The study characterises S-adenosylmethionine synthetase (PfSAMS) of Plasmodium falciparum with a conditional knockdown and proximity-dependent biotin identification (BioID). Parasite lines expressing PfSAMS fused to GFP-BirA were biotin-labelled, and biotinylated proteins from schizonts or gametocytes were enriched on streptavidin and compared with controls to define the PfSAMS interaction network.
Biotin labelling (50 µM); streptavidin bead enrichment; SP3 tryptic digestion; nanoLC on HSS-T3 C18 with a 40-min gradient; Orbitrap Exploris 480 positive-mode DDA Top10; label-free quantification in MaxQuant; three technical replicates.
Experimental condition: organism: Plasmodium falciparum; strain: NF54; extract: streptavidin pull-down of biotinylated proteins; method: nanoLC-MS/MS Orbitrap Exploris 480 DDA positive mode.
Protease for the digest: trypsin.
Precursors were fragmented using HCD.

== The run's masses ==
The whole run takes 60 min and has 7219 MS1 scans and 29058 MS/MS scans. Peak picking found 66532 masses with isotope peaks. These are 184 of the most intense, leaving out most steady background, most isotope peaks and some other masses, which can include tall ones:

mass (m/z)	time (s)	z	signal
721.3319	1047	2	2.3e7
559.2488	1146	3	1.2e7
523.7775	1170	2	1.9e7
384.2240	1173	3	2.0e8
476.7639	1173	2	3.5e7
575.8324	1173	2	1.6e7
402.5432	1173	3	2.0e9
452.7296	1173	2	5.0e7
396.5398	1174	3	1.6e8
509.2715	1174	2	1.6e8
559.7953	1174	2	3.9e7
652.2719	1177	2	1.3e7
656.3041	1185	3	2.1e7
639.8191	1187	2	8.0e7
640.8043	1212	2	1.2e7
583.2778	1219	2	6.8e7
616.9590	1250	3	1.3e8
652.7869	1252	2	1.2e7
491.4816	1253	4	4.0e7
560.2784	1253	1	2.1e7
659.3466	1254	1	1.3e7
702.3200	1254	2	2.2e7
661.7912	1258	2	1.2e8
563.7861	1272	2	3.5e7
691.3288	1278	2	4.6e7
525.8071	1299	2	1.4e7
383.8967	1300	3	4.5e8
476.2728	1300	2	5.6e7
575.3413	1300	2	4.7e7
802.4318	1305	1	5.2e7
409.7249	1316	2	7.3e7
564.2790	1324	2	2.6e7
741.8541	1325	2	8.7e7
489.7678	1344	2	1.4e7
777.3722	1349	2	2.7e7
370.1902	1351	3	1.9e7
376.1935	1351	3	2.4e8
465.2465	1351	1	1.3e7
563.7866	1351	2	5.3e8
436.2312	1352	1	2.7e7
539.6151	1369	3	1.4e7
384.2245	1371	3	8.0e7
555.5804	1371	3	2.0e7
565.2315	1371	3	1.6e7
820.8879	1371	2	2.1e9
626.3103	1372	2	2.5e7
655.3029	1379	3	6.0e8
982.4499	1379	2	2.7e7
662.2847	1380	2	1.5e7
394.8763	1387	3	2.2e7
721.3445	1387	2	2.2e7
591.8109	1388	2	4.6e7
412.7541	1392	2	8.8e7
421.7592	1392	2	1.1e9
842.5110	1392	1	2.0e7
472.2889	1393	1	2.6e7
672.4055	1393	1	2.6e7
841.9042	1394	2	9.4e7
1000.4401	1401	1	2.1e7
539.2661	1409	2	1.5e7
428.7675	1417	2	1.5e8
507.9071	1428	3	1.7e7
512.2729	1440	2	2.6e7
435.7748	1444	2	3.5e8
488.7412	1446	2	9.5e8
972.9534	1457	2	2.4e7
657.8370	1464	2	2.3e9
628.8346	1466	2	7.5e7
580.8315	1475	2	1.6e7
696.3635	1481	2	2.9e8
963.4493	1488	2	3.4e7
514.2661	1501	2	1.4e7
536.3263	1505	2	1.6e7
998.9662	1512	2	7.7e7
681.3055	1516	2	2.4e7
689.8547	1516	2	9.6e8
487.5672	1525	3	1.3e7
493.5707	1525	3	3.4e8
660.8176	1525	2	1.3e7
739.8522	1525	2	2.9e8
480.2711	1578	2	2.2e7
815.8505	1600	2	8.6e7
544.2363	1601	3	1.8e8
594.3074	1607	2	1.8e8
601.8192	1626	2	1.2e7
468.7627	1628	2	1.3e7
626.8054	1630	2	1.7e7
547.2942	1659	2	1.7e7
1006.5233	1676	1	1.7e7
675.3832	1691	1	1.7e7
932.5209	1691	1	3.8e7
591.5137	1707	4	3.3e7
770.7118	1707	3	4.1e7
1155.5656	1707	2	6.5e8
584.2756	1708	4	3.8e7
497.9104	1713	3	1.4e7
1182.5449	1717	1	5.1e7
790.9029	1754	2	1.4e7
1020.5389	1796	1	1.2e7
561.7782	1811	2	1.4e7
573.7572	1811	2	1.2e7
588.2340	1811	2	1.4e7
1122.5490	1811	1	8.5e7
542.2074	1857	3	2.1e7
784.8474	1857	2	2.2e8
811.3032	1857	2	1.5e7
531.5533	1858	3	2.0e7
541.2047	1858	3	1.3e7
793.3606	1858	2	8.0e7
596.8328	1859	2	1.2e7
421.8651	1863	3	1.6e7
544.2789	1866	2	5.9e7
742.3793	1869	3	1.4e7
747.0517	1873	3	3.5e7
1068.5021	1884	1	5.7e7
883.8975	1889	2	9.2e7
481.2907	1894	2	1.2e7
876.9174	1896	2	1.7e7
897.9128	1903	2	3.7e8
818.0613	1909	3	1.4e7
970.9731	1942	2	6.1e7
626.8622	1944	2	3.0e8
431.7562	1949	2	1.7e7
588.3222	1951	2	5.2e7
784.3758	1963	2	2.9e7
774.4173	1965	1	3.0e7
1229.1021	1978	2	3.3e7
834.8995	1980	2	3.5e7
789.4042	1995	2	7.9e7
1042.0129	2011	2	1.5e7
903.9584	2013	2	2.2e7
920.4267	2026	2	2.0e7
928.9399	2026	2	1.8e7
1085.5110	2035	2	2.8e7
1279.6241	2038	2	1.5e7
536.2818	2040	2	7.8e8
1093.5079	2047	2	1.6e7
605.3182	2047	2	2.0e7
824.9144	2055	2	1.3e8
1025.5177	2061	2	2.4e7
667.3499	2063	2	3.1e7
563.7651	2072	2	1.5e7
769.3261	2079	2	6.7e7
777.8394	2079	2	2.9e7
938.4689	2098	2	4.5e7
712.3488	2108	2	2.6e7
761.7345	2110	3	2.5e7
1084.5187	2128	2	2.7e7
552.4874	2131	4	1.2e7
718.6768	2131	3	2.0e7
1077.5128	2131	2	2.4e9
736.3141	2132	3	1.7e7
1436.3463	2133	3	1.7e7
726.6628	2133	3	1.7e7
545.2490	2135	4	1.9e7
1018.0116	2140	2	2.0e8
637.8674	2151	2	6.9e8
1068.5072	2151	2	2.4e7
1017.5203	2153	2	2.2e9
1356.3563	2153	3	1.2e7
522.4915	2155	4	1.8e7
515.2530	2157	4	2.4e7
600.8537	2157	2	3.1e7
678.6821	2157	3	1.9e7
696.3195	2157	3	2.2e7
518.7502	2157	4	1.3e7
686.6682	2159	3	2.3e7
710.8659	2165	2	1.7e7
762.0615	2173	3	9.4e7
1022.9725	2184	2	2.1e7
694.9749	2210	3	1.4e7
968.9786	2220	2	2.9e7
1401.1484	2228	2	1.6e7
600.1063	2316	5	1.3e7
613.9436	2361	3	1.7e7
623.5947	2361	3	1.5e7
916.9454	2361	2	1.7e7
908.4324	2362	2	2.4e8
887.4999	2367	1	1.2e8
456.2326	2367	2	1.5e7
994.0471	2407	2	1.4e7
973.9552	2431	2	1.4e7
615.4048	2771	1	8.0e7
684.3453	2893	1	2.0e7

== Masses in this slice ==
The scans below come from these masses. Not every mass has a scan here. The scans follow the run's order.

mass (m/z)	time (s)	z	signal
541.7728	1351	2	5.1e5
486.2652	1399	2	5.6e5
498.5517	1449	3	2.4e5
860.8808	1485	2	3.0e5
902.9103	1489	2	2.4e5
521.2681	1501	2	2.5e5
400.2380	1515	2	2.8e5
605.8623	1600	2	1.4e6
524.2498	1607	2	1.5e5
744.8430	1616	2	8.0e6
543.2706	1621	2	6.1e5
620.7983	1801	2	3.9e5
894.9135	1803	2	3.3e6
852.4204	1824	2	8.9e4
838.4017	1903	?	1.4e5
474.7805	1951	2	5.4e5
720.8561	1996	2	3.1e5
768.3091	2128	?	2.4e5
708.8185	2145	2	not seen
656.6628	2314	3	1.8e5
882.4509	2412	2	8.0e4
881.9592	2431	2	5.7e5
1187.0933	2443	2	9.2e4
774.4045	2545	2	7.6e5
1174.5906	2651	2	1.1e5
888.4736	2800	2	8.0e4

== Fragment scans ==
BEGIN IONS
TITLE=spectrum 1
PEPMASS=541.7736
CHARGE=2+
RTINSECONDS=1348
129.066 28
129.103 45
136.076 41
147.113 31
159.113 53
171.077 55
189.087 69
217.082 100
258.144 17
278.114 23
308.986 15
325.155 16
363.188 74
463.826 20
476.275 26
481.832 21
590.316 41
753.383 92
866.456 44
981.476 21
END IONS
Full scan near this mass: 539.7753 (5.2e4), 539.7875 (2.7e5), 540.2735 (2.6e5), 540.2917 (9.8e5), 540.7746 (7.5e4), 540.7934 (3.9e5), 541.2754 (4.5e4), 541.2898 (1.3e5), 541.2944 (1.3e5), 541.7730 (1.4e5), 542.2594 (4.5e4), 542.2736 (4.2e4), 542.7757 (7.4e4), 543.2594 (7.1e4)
Identified fragments: {"b2": 217.082, "y6": 753.383, "y3": 363.188, "a2": 189.087, "y1-18": 129.103, "y7": 866.456, "y5": 590.316, "imm(Y)": 136.076, "y1": 147.113, "y4": 476.275, "internal YN": 278.114, "y2-18": 258.144}
Possible identities:
- TDLYNISEK 99%

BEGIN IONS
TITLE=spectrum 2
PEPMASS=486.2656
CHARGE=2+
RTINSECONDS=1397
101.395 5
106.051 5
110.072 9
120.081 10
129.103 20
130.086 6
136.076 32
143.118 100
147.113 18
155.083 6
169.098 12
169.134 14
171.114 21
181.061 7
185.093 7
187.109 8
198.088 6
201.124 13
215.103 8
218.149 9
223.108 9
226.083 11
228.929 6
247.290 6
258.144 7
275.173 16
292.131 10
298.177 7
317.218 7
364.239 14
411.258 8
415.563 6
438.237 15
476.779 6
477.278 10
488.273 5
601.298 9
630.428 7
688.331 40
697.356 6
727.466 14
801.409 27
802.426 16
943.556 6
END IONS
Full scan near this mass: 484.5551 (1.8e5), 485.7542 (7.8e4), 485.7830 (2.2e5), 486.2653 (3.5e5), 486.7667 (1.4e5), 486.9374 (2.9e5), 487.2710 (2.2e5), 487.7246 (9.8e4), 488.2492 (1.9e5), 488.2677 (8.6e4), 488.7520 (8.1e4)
Identified fragments: {"a2": 143.118, "y5": 688.331, "imm(Y)": 136.076, "y6": 801.409, "b2": 171.114, "y1-18": 129.103, "y1": 147.113, "y2": 275.173, "y3": 438.237, "internal IS": 201.124, "internal YQ": 292.131, "y4": 601.298, "y2-17": 258.144, "b6": 697.356, "y1-17": 130.086}
Possible identities:
- GIISYYQK 99%

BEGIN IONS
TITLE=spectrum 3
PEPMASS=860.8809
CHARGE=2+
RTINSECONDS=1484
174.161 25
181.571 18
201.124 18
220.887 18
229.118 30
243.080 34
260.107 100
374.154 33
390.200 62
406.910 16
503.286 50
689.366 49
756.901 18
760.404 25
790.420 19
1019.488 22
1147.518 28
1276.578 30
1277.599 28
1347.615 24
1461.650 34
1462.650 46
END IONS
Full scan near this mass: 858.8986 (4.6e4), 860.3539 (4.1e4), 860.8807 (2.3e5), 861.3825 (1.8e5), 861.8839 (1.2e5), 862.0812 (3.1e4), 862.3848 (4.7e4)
Identified fragments: {"b2": 260.107, "y3": 390.200, "y4": 503.286, "y5": 689.366, "y12 isotope": 1462.650, "b2-17": 243.080, "y12": 1461.650, "b3": 374.154, "y10": 1276.578, "y6": 760.404, "y11": 1347.615}
Possible identities:
- MQNAEEEEAWINEK 99%

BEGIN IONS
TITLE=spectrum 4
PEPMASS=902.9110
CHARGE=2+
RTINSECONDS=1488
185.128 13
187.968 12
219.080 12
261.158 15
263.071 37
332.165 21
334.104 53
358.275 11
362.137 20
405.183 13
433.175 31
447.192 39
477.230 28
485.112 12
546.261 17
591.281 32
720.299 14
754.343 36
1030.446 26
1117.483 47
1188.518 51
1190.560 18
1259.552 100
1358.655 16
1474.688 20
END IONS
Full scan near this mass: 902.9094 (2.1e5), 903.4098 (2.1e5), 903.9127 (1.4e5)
Identified fragments: {"y11": 1259.552, "y10": 1188.518, "y9": 1117.483, "b4": 447.192, "internal M[Oxidation]D": 263.071, "y6": 754.343, "y5": 591.281, "internal AM[Oxidation]DV": 433.175, "y4": 477.230, "y8": 1030.446, "b3": 332.165, "internal M[Oxidation]DV": 362.137, "b5": 546.261, "y2": 261.158, "b2": 185.128, "internal AM[Oxidation]": 219.080}
Possible identities:
- IAM[Oxidation]DVAASEFYNSENK 99%

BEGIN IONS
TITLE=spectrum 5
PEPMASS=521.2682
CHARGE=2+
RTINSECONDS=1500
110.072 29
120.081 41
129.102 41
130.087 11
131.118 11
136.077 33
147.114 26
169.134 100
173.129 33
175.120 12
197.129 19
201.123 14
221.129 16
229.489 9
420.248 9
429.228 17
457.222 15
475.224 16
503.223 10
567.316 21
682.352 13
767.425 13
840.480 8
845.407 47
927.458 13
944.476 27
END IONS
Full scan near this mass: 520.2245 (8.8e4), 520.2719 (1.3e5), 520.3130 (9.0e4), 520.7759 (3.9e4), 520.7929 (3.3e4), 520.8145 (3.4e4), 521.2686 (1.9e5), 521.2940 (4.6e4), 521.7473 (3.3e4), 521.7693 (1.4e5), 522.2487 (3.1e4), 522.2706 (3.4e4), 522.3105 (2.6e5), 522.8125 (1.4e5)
Identified fragments: {"a2": 169.134, "y7": 845.407, "imm(F)": 120.081, "y1-18": 129.102, "imm(Y)": 136.077, "y8": 944.476, "y1": 147.114, "y5": 567.316, "b2": 197.129, "b4": 475.224, "y8-17": 927.458, "y1-17": 130.087, "y4": 420.248}
Possible identities:
- PVYDFSSVK 99%

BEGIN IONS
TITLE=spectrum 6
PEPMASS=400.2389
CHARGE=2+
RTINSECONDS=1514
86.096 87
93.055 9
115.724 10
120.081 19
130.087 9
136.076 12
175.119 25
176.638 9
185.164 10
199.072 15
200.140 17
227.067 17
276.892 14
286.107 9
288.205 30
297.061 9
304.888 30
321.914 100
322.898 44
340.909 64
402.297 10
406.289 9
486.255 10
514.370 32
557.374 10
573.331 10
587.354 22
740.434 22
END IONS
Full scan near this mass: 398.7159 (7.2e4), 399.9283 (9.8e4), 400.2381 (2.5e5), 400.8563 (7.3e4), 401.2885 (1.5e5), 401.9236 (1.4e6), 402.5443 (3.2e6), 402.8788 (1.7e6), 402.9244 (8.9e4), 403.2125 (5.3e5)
Identified fragments: {"imm(L/I)": 86.096, "y4": 514.370, "y2": 288.205, "y1": 175.119, "b2": 199.072, "b3": 286.107}
Possible identities:
- [Gln->pyro-Glu]-QSSILLR 50%
- [Gln->pyro-Glu]-QSSLLIR 50%

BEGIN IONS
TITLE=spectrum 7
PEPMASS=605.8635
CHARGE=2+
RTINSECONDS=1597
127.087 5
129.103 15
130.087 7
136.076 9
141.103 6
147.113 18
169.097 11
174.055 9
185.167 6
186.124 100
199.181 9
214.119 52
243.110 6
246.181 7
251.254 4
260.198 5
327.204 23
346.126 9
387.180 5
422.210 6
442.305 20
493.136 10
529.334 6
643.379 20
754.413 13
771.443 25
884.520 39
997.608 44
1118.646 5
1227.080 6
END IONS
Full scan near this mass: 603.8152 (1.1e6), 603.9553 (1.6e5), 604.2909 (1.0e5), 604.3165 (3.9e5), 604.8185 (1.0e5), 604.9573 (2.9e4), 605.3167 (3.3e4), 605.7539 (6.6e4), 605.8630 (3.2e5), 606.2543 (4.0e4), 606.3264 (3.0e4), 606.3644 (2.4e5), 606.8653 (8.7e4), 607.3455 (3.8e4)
Identified fragments: {"a2": 186.124, "b2": 214.119, "y9": 997.608, "y8": 884.520, "y7": 771.443, "b3": 327.204, "y4": 442.305, "y6": 643.379, "y1": 147.113, "y1-18": 129.103, "y7-17": 754.413, "y1-17": 130.087, "y2": 246.181, "internal QN": 243.110, "y5": 529.334}
Possible identities:
- NVLLQNSPVVK 99%

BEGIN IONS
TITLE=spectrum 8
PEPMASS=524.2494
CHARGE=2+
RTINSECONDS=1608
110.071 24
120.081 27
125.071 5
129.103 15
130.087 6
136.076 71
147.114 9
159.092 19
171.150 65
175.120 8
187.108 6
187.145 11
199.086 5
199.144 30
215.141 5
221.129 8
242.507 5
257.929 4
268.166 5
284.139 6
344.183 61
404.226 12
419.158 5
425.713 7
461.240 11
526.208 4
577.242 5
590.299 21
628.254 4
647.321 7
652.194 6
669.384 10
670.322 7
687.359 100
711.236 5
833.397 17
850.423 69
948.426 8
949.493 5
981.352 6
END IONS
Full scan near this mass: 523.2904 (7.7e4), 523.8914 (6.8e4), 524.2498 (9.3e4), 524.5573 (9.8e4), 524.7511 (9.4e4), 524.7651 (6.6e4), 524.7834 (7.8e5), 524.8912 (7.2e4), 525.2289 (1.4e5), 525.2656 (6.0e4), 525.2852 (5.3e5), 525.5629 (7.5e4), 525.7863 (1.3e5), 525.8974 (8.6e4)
Identified fragments: {"imm(W)": 159.092, "y6": 833.397, "y1-18": 129.103, "y4": 461.240, "y1": 147.114, "y7": 948.426, "y5": 647.321, "y1-17": 130.087, "a2": 187.108}
Possible identities:
- VDWWEANK 90%

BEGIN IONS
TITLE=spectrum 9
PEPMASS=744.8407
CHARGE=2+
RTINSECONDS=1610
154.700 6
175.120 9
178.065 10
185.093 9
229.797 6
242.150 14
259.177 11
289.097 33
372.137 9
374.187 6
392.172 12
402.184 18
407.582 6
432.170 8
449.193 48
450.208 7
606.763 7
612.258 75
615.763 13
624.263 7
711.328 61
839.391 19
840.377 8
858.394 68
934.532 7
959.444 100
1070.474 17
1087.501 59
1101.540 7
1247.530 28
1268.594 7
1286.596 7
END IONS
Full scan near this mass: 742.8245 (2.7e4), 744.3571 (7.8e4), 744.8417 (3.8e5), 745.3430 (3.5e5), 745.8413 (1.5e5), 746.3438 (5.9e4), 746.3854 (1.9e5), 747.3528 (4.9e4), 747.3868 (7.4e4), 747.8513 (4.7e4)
Identified fragments: {"y8": 959.444, "y9": 1087.501, "b2": 289.097, "b3": 402.184, "y9-17": 1070.474, "y3": 392.172, "y1": 175.120, "a3": 374.187}
Possible identities:
- QC[Carbamidomethyl]LQGPC[Carbamidomethyl]RPGC[Carbamidomethyl]R 70%
- other 30%

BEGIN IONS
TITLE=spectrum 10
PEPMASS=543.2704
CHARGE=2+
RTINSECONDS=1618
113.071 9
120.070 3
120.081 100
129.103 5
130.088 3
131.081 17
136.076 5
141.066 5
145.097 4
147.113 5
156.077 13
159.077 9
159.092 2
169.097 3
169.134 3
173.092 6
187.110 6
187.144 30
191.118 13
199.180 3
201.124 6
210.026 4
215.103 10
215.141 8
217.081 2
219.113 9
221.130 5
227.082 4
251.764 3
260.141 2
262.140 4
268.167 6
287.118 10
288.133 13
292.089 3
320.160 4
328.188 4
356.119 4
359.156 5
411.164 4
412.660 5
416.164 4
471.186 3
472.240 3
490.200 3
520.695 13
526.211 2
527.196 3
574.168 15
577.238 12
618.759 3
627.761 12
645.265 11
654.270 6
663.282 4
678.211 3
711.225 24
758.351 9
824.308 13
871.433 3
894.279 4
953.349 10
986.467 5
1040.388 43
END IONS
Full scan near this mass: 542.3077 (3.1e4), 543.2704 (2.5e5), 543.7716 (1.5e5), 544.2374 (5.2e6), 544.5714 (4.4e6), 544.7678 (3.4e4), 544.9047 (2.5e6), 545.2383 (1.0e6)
Identified fragments: {"y1": 156.077, "y5": 645.265, "b2": 215.103, "y2": 287.118, "y6": 758.351, "a2": 187.110, "y8": 986.467, "b3": 328.188, "y3": 416.164, "y4-17": 527.196, "y7": 871.433, "y4-18": 526.211}
Possible identities:
- VDILTQEMH 90%

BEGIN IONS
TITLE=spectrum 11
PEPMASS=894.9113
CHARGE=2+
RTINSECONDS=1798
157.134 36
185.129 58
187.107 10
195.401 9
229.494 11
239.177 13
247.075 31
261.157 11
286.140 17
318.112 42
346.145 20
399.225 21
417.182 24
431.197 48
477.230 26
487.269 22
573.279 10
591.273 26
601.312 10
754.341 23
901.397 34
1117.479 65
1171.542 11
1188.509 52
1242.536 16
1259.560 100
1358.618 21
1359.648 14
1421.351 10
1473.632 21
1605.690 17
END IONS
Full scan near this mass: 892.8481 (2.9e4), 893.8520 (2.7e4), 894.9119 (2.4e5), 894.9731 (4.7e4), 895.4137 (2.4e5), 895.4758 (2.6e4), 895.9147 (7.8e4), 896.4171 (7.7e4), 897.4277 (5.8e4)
Relative to scan 4, the neutral mass is about 16.00 Da lighter. Shared peaks include that scan's b2, y2, y4, y5, y6, y9, y10 and y11. Shifted by that mass: scan 4's b4 to 431.197.
Identified fragments: {"y11": 1259.560, "y9": 1117.479, "b2": 185.129, "y10": 1188.509, "b4": 431.197, "internal AMD": 318.112, "a2": 157.134, "y7": 901.397, "internal MD": 247.075, "y5": 591.273, "y4": 477.230, "internal AMDV": 417.182, "y6": 754.341, "y12": 1358.618, "y13": 1473.632, "internal MDV": 346.145, "internal DVA": 286.140, "y11-17": 1242.536, "y2": 261.157, "b6": 601.312}
Possible identities:
- IAMDVAASEFYNSENK 99%

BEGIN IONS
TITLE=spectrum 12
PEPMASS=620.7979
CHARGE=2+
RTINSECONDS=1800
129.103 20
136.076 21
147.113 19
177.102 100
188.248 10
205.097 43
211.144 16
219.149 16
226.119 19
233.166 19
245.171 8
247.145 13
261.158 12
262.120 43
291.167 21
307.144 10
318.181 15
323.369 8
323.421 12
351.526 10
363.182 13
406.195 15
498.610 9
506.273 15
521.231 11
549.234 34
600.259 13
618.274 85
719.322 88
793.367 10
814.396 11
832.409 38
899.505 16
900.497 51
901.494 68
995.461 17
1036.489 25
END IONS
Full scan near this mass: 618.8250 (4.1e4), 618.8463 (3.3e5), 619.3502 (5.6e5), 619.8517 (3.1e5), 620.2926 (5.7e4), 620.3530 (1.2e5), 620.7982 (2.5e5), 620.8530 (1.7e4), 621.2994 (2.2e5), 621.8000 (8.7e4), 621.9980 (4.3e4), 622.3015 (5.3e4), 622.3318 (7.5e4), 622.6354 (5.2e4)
Identified fragments: nothing assigned
Possible identities: no confident match

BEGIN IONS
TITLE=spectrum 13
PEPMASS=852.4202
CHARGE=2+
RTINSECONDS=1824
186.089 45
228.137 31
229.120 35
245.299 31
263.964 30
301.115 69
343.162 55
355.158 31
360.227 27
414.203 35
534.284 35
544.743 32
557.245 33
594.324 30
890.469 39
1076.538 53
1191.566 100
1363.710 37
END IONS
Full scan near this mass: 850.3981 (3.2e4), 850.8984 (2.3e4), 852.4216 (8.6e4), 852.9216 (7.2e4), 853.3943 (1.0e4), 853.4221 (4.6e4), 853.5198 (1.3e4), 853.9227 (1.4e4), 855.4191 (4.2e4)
Identified fragments: {"y10": 1191.566, "internal DNA": 301.115, "b3": 343.162, "y9": 1076.538, "internal NA": 186.089, "y8": 890.469, "b2": 229.120, "b4": 414.203, "y5": 534.284, "internal NL": 228.137, "y3": 360.227}
Possible identities:
- LDNAVDWENLSSNVK 99%

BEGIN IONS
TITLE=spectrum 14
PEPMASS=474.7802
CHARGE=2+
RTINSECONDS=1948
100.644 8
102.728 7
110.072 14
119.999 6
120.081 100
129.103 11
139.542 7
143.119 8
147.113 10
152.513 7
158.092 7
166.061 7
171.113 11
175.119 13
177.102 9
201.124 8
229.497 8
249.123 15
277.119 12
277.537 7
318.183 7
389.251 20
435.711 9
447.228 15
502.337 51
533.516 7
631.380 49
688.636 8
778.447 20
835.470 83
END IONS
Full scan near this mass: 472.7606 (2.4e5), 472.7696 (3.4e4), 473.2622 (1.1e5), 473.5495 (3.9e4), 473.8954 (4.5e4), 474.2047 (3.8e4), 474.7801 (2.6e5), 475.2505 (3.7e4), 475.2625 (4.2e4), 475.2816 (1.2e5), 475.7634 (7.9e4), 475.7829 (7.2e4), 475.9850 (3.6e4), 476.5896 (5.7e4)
Identified fragments: {"imm(F)": 120.081, "y7": 835.470, "y4": 502.337, "y5": 631.380, "y6": 778.447, "y3": 389.251, "internal FE-28": 249.123, "b4": 447.228, "y1": 175.119, "internal FE": 277.119, "b2": 171.113, "a2": 143.119, "y1-17": 158.092, "b3": 318.183}
Possible identities:
- LGFEIITR 99%

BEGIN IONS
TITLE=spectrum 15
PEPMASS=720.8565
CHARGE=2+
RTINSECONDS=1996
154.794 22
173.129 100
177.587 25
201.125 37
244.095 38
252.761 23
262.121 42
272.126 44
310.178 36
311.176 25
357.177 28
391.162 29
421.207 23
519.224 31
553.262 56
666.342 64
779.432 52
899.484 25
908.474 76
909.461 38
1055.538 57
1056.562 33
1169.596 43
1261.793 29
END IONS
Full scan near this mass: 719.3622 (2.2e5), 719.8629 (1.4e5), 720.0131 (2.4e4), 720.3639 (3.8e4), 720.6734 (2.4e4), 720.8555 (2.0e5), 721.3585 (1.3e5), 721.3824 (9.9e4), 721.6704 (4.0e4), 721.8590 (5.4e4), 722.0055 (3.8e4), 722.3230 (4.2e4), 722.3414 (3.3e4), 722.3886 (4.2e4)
Identified fragments: {"y7": 908.474, "y5": 666.342, "y8": 1055.538, "y4": 553.262, "y6": 779.432, "b3": 272.126, "y9": 1169.596, "internal NF": 262.121, "internal NE": 244.095, "y2": 310.178, "internal NFE": 391.162, "internal INE": 357.177, "y3-18": 421.207}
Possible identities:
- DGVNFEIINEYK 99%

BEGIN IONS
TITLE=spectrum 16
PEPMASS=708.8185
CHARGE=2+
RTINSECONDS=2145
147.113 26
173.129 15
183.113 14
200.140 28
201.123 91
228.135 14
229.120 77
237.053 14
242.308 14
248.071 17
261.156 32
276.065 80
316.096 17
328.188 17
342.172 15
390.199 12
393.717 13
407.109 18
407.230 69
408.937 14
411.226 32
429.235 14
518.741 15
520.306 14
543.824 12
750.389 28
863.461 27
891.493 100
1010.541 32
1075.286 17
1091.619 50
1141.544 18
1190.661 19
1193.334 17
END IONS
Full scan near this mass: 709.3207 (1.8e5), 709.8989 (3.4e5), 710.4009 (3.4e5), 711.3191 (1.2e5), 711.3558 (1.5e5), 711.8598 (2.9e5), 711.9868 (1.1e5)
Identified fragments: {"b2": 276.065, "y8": 1010.541, "y2": 261.156, "y6": 750.389, "y7": 863.461, "y1": 147.113, "b3": 407.109, "a2": 248.071, "y3": 390.199}
Possible identities:
- DC[Carbamidomethyl]MFLFNVENK 99%

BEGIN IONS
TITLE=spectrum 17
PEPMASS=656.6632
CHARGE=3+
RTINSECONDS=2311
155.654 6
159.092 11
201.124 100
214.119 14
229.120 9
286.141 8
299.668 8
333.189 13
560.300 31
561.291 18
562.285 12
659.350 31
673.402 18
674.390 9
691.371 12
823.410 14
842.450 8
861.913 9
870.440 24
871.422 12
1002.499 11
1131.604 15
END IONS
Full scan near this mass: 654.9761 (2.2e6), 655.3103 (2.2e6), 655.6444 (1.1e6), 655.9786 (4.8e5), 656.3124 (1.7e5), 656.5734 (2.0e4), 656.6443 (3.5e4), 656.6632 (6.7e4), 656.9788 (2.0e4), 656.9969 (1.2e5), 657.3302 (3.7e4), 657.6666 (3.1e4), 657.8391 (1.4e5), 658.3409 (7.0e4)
Identified fragments: {"a2": 201.124, "y16^2": 870.440, "y6": 673.402, "y10": 1131.604, "y3": 333.189, "y12^2": 691.371, "b2": 229.120, "b3": 286.141}
Possible identities:
- DLGN[Deamidated]GEHLEDTILNITGR 85%
- other 15%

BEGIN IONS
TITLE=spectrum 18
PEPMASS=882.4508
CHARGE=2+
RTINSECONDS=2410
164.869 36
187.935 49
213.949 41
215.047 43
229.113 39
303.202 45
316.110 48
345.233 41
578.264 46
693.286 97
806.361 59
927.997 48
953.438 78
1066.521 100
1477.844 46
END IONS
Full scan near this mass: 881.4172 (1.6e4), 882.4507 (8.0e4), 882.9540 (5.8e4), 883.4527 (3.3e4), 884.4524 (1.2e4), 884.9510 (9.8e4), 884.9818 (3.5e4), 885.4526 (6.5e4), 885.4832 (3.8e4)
Identified fragments: {"y9": 1066.521, "y6": 693.286, "y8": 953.438, "y5": 578.264, "y3": 303.202}
Possible identities:
- GLLGEEVLFLN[Deamidated]DC[Carbamidomethyl]VGK 90%

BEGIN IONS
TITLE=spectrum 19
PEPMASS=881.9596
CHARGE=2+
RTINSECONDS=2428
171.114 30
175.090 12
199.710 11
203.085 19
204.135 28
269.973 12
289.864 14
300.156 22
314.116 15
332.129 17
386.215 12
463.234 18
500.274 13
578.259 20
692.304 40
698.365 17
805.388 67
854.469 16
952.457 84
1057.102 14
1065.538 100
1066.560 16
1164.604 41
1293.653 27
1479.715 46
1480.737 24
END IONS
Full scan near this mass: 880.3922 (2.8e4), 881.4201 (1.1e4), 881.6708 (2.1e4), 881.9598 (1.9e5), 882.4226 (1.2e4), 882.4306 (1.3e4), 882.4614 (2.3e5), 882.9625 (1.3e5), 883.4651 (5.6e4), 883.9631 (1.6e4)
Against scan 18, this peptide measures about 0.98 Da lighter. The peaks in common include that scan's y5. Shifted by that mass: that scan's y6 to 692.304, y8 to 952.457, y9 to 1065.538.
Identified fragments: {"y9": 1065.538, "y8": 952.457, "y7": 805.388, "y13": 1479.715, "y10": 1164.604, "y6": 692.304, "b2": 171.114, "y2": 204.135, "y11": 1293.653, "internal LGE": 300.156, "y5": 578.259, "y4": 463.234, "b7": 698.365}
Possible identities:
- GLLGEEVLFLNDC[Carbamidomethyl]VGK 99%

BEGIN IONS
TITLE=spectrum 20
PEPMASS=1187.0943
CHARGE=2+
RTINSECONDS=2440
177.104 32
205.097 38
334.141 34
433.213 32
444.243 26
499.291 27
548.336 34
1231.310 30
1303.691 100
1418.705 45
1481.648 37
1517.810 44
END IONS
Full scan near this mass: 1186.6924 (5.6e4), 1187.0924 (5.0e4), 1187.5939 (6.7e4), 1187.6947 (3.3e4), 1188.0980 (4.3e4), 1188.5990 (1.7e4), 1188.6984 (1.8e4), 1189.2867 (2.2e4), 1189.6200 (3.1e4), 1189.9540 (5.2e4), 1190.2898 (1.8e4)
Identified fragments: {"y11": 1303.691, "y12": 1418.705, "y13": 1517.810, "b2": 205.097, "b3": 334.141, "b4": 433.213, "a2": 177.104, "y4-17": 499.291}
Possible identities:
- GFEVIYM[Oxidation]VDPIDEYAVQQLK 90%

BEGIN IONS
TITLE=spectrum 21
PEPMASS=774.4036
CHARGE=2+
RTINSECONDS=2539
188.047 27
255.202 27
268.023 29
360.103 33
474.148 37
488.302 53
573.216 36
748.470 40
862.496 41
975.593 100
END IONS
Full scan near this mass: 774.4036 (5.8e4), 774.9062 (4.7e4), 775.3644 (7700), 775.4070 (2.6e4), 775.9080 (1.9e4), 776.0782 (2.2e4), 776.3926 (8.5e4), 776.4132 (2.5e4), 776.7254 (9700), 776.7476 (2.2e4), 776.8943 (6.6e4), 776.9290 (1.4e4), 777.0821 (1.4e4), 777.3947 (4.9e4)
Identified fragments: {"y8": 975.593, "y4": 488.302, "y7": 862.496, "y6": 748.470, "b4": 474.148, "b5": 573.216, "b3": 360.103}
Possible identities:
- DDENVLNFLVLEK 99%

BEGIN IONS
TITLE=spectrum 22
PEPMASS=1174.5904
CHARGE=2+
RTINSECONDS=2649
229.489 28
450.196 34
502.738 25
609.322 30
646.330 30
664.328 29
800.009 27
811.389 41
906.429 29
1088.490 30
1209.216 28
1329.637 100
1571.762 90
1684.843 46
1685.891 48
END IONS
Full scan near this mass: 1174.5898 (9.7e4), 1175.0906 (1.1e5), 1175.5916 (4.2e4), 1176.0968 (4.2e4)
Identified fragments: {"y11": 1329.637, "y13": 1571.762, "y14": 1684.843, "y7": 811.389, "internal YTNA": 450.196, "b6-18": 646.330, "y9": 1088.490, "y5": 609.322, "b6": 664.328}
Possible identities:
- ITYTNAIEILQNYSDSFEVK 90%

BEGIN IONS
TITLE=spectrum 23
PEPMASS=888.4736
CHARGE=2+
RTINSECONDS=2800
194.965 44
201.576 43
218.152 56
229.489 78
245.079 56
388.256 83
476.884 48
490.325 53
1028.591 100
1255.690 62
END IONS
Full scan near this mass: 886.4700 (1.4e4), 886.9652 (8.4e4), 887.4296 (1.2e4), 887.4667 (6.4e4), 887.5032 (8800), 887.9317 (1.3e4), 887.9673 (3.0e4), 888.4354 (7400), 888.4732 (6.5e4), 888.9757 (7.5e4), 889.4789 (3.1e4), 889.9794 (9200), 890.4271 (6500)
Identified fragments: {"y9": 1028.591, "y4": 388.256, "b2": 245.079, "y2": 218.152}
Possible identities:
- EDLYNIWNQVLGIAK 90%

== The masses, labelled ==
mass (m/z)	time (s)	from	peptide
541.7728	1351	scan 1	TDLYNISEK
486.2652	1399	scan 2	GIISYYQK
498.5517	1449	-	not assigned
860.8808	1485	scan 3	MQNAEEEEAWINEK
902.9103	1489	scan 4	IAM[Oxidation]DVAASEFYNSENK
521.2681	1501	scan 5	PVYDFSSVK
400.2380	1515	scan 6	[Gln->pyro-Glu]-QSSILLR (I or L uncertain)
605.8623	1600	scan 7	NVLLQNSPVVK
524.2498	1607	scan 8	VDWWEANK
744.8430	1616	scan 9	QC[Carbamidomethyl]LQGPC[Carbamidomethyl]RPGC[Carbamidomethyl]R (uncertain)
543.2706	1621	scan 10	VDILTQEMH
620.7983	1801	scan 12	not assigned
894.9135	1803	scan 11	IAMDVAASEFYNSENK
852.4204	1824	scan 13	LDNAVDWENLSSNVK
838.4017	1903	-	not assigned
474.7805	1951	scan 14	LGFEIITR
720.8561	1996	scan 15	DGVNFEIINEYK
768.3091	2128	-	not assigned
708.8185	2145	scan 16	DC[Carbamidomethyl]MFLFNVENK
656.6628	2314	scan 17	DLGN[Deamidated]GEHLEDTILNITGR
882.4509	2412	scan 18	GLLGEEVLFLN[Deamidated]DC[Carbamidomethyl]VGK
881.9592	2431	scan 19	GLLGEEVLFLNDC[Carbamidomethyl]VGK
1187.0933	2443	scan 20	GFEVIYM[Oxidation]VDPIDEYAVQQLK
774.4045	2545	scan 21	DDENVLNFLVLEK
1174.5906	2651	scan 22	ITYTNAIEILQNYSDSFEVK
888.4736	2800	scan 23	EDLYNIWNQVLGIAK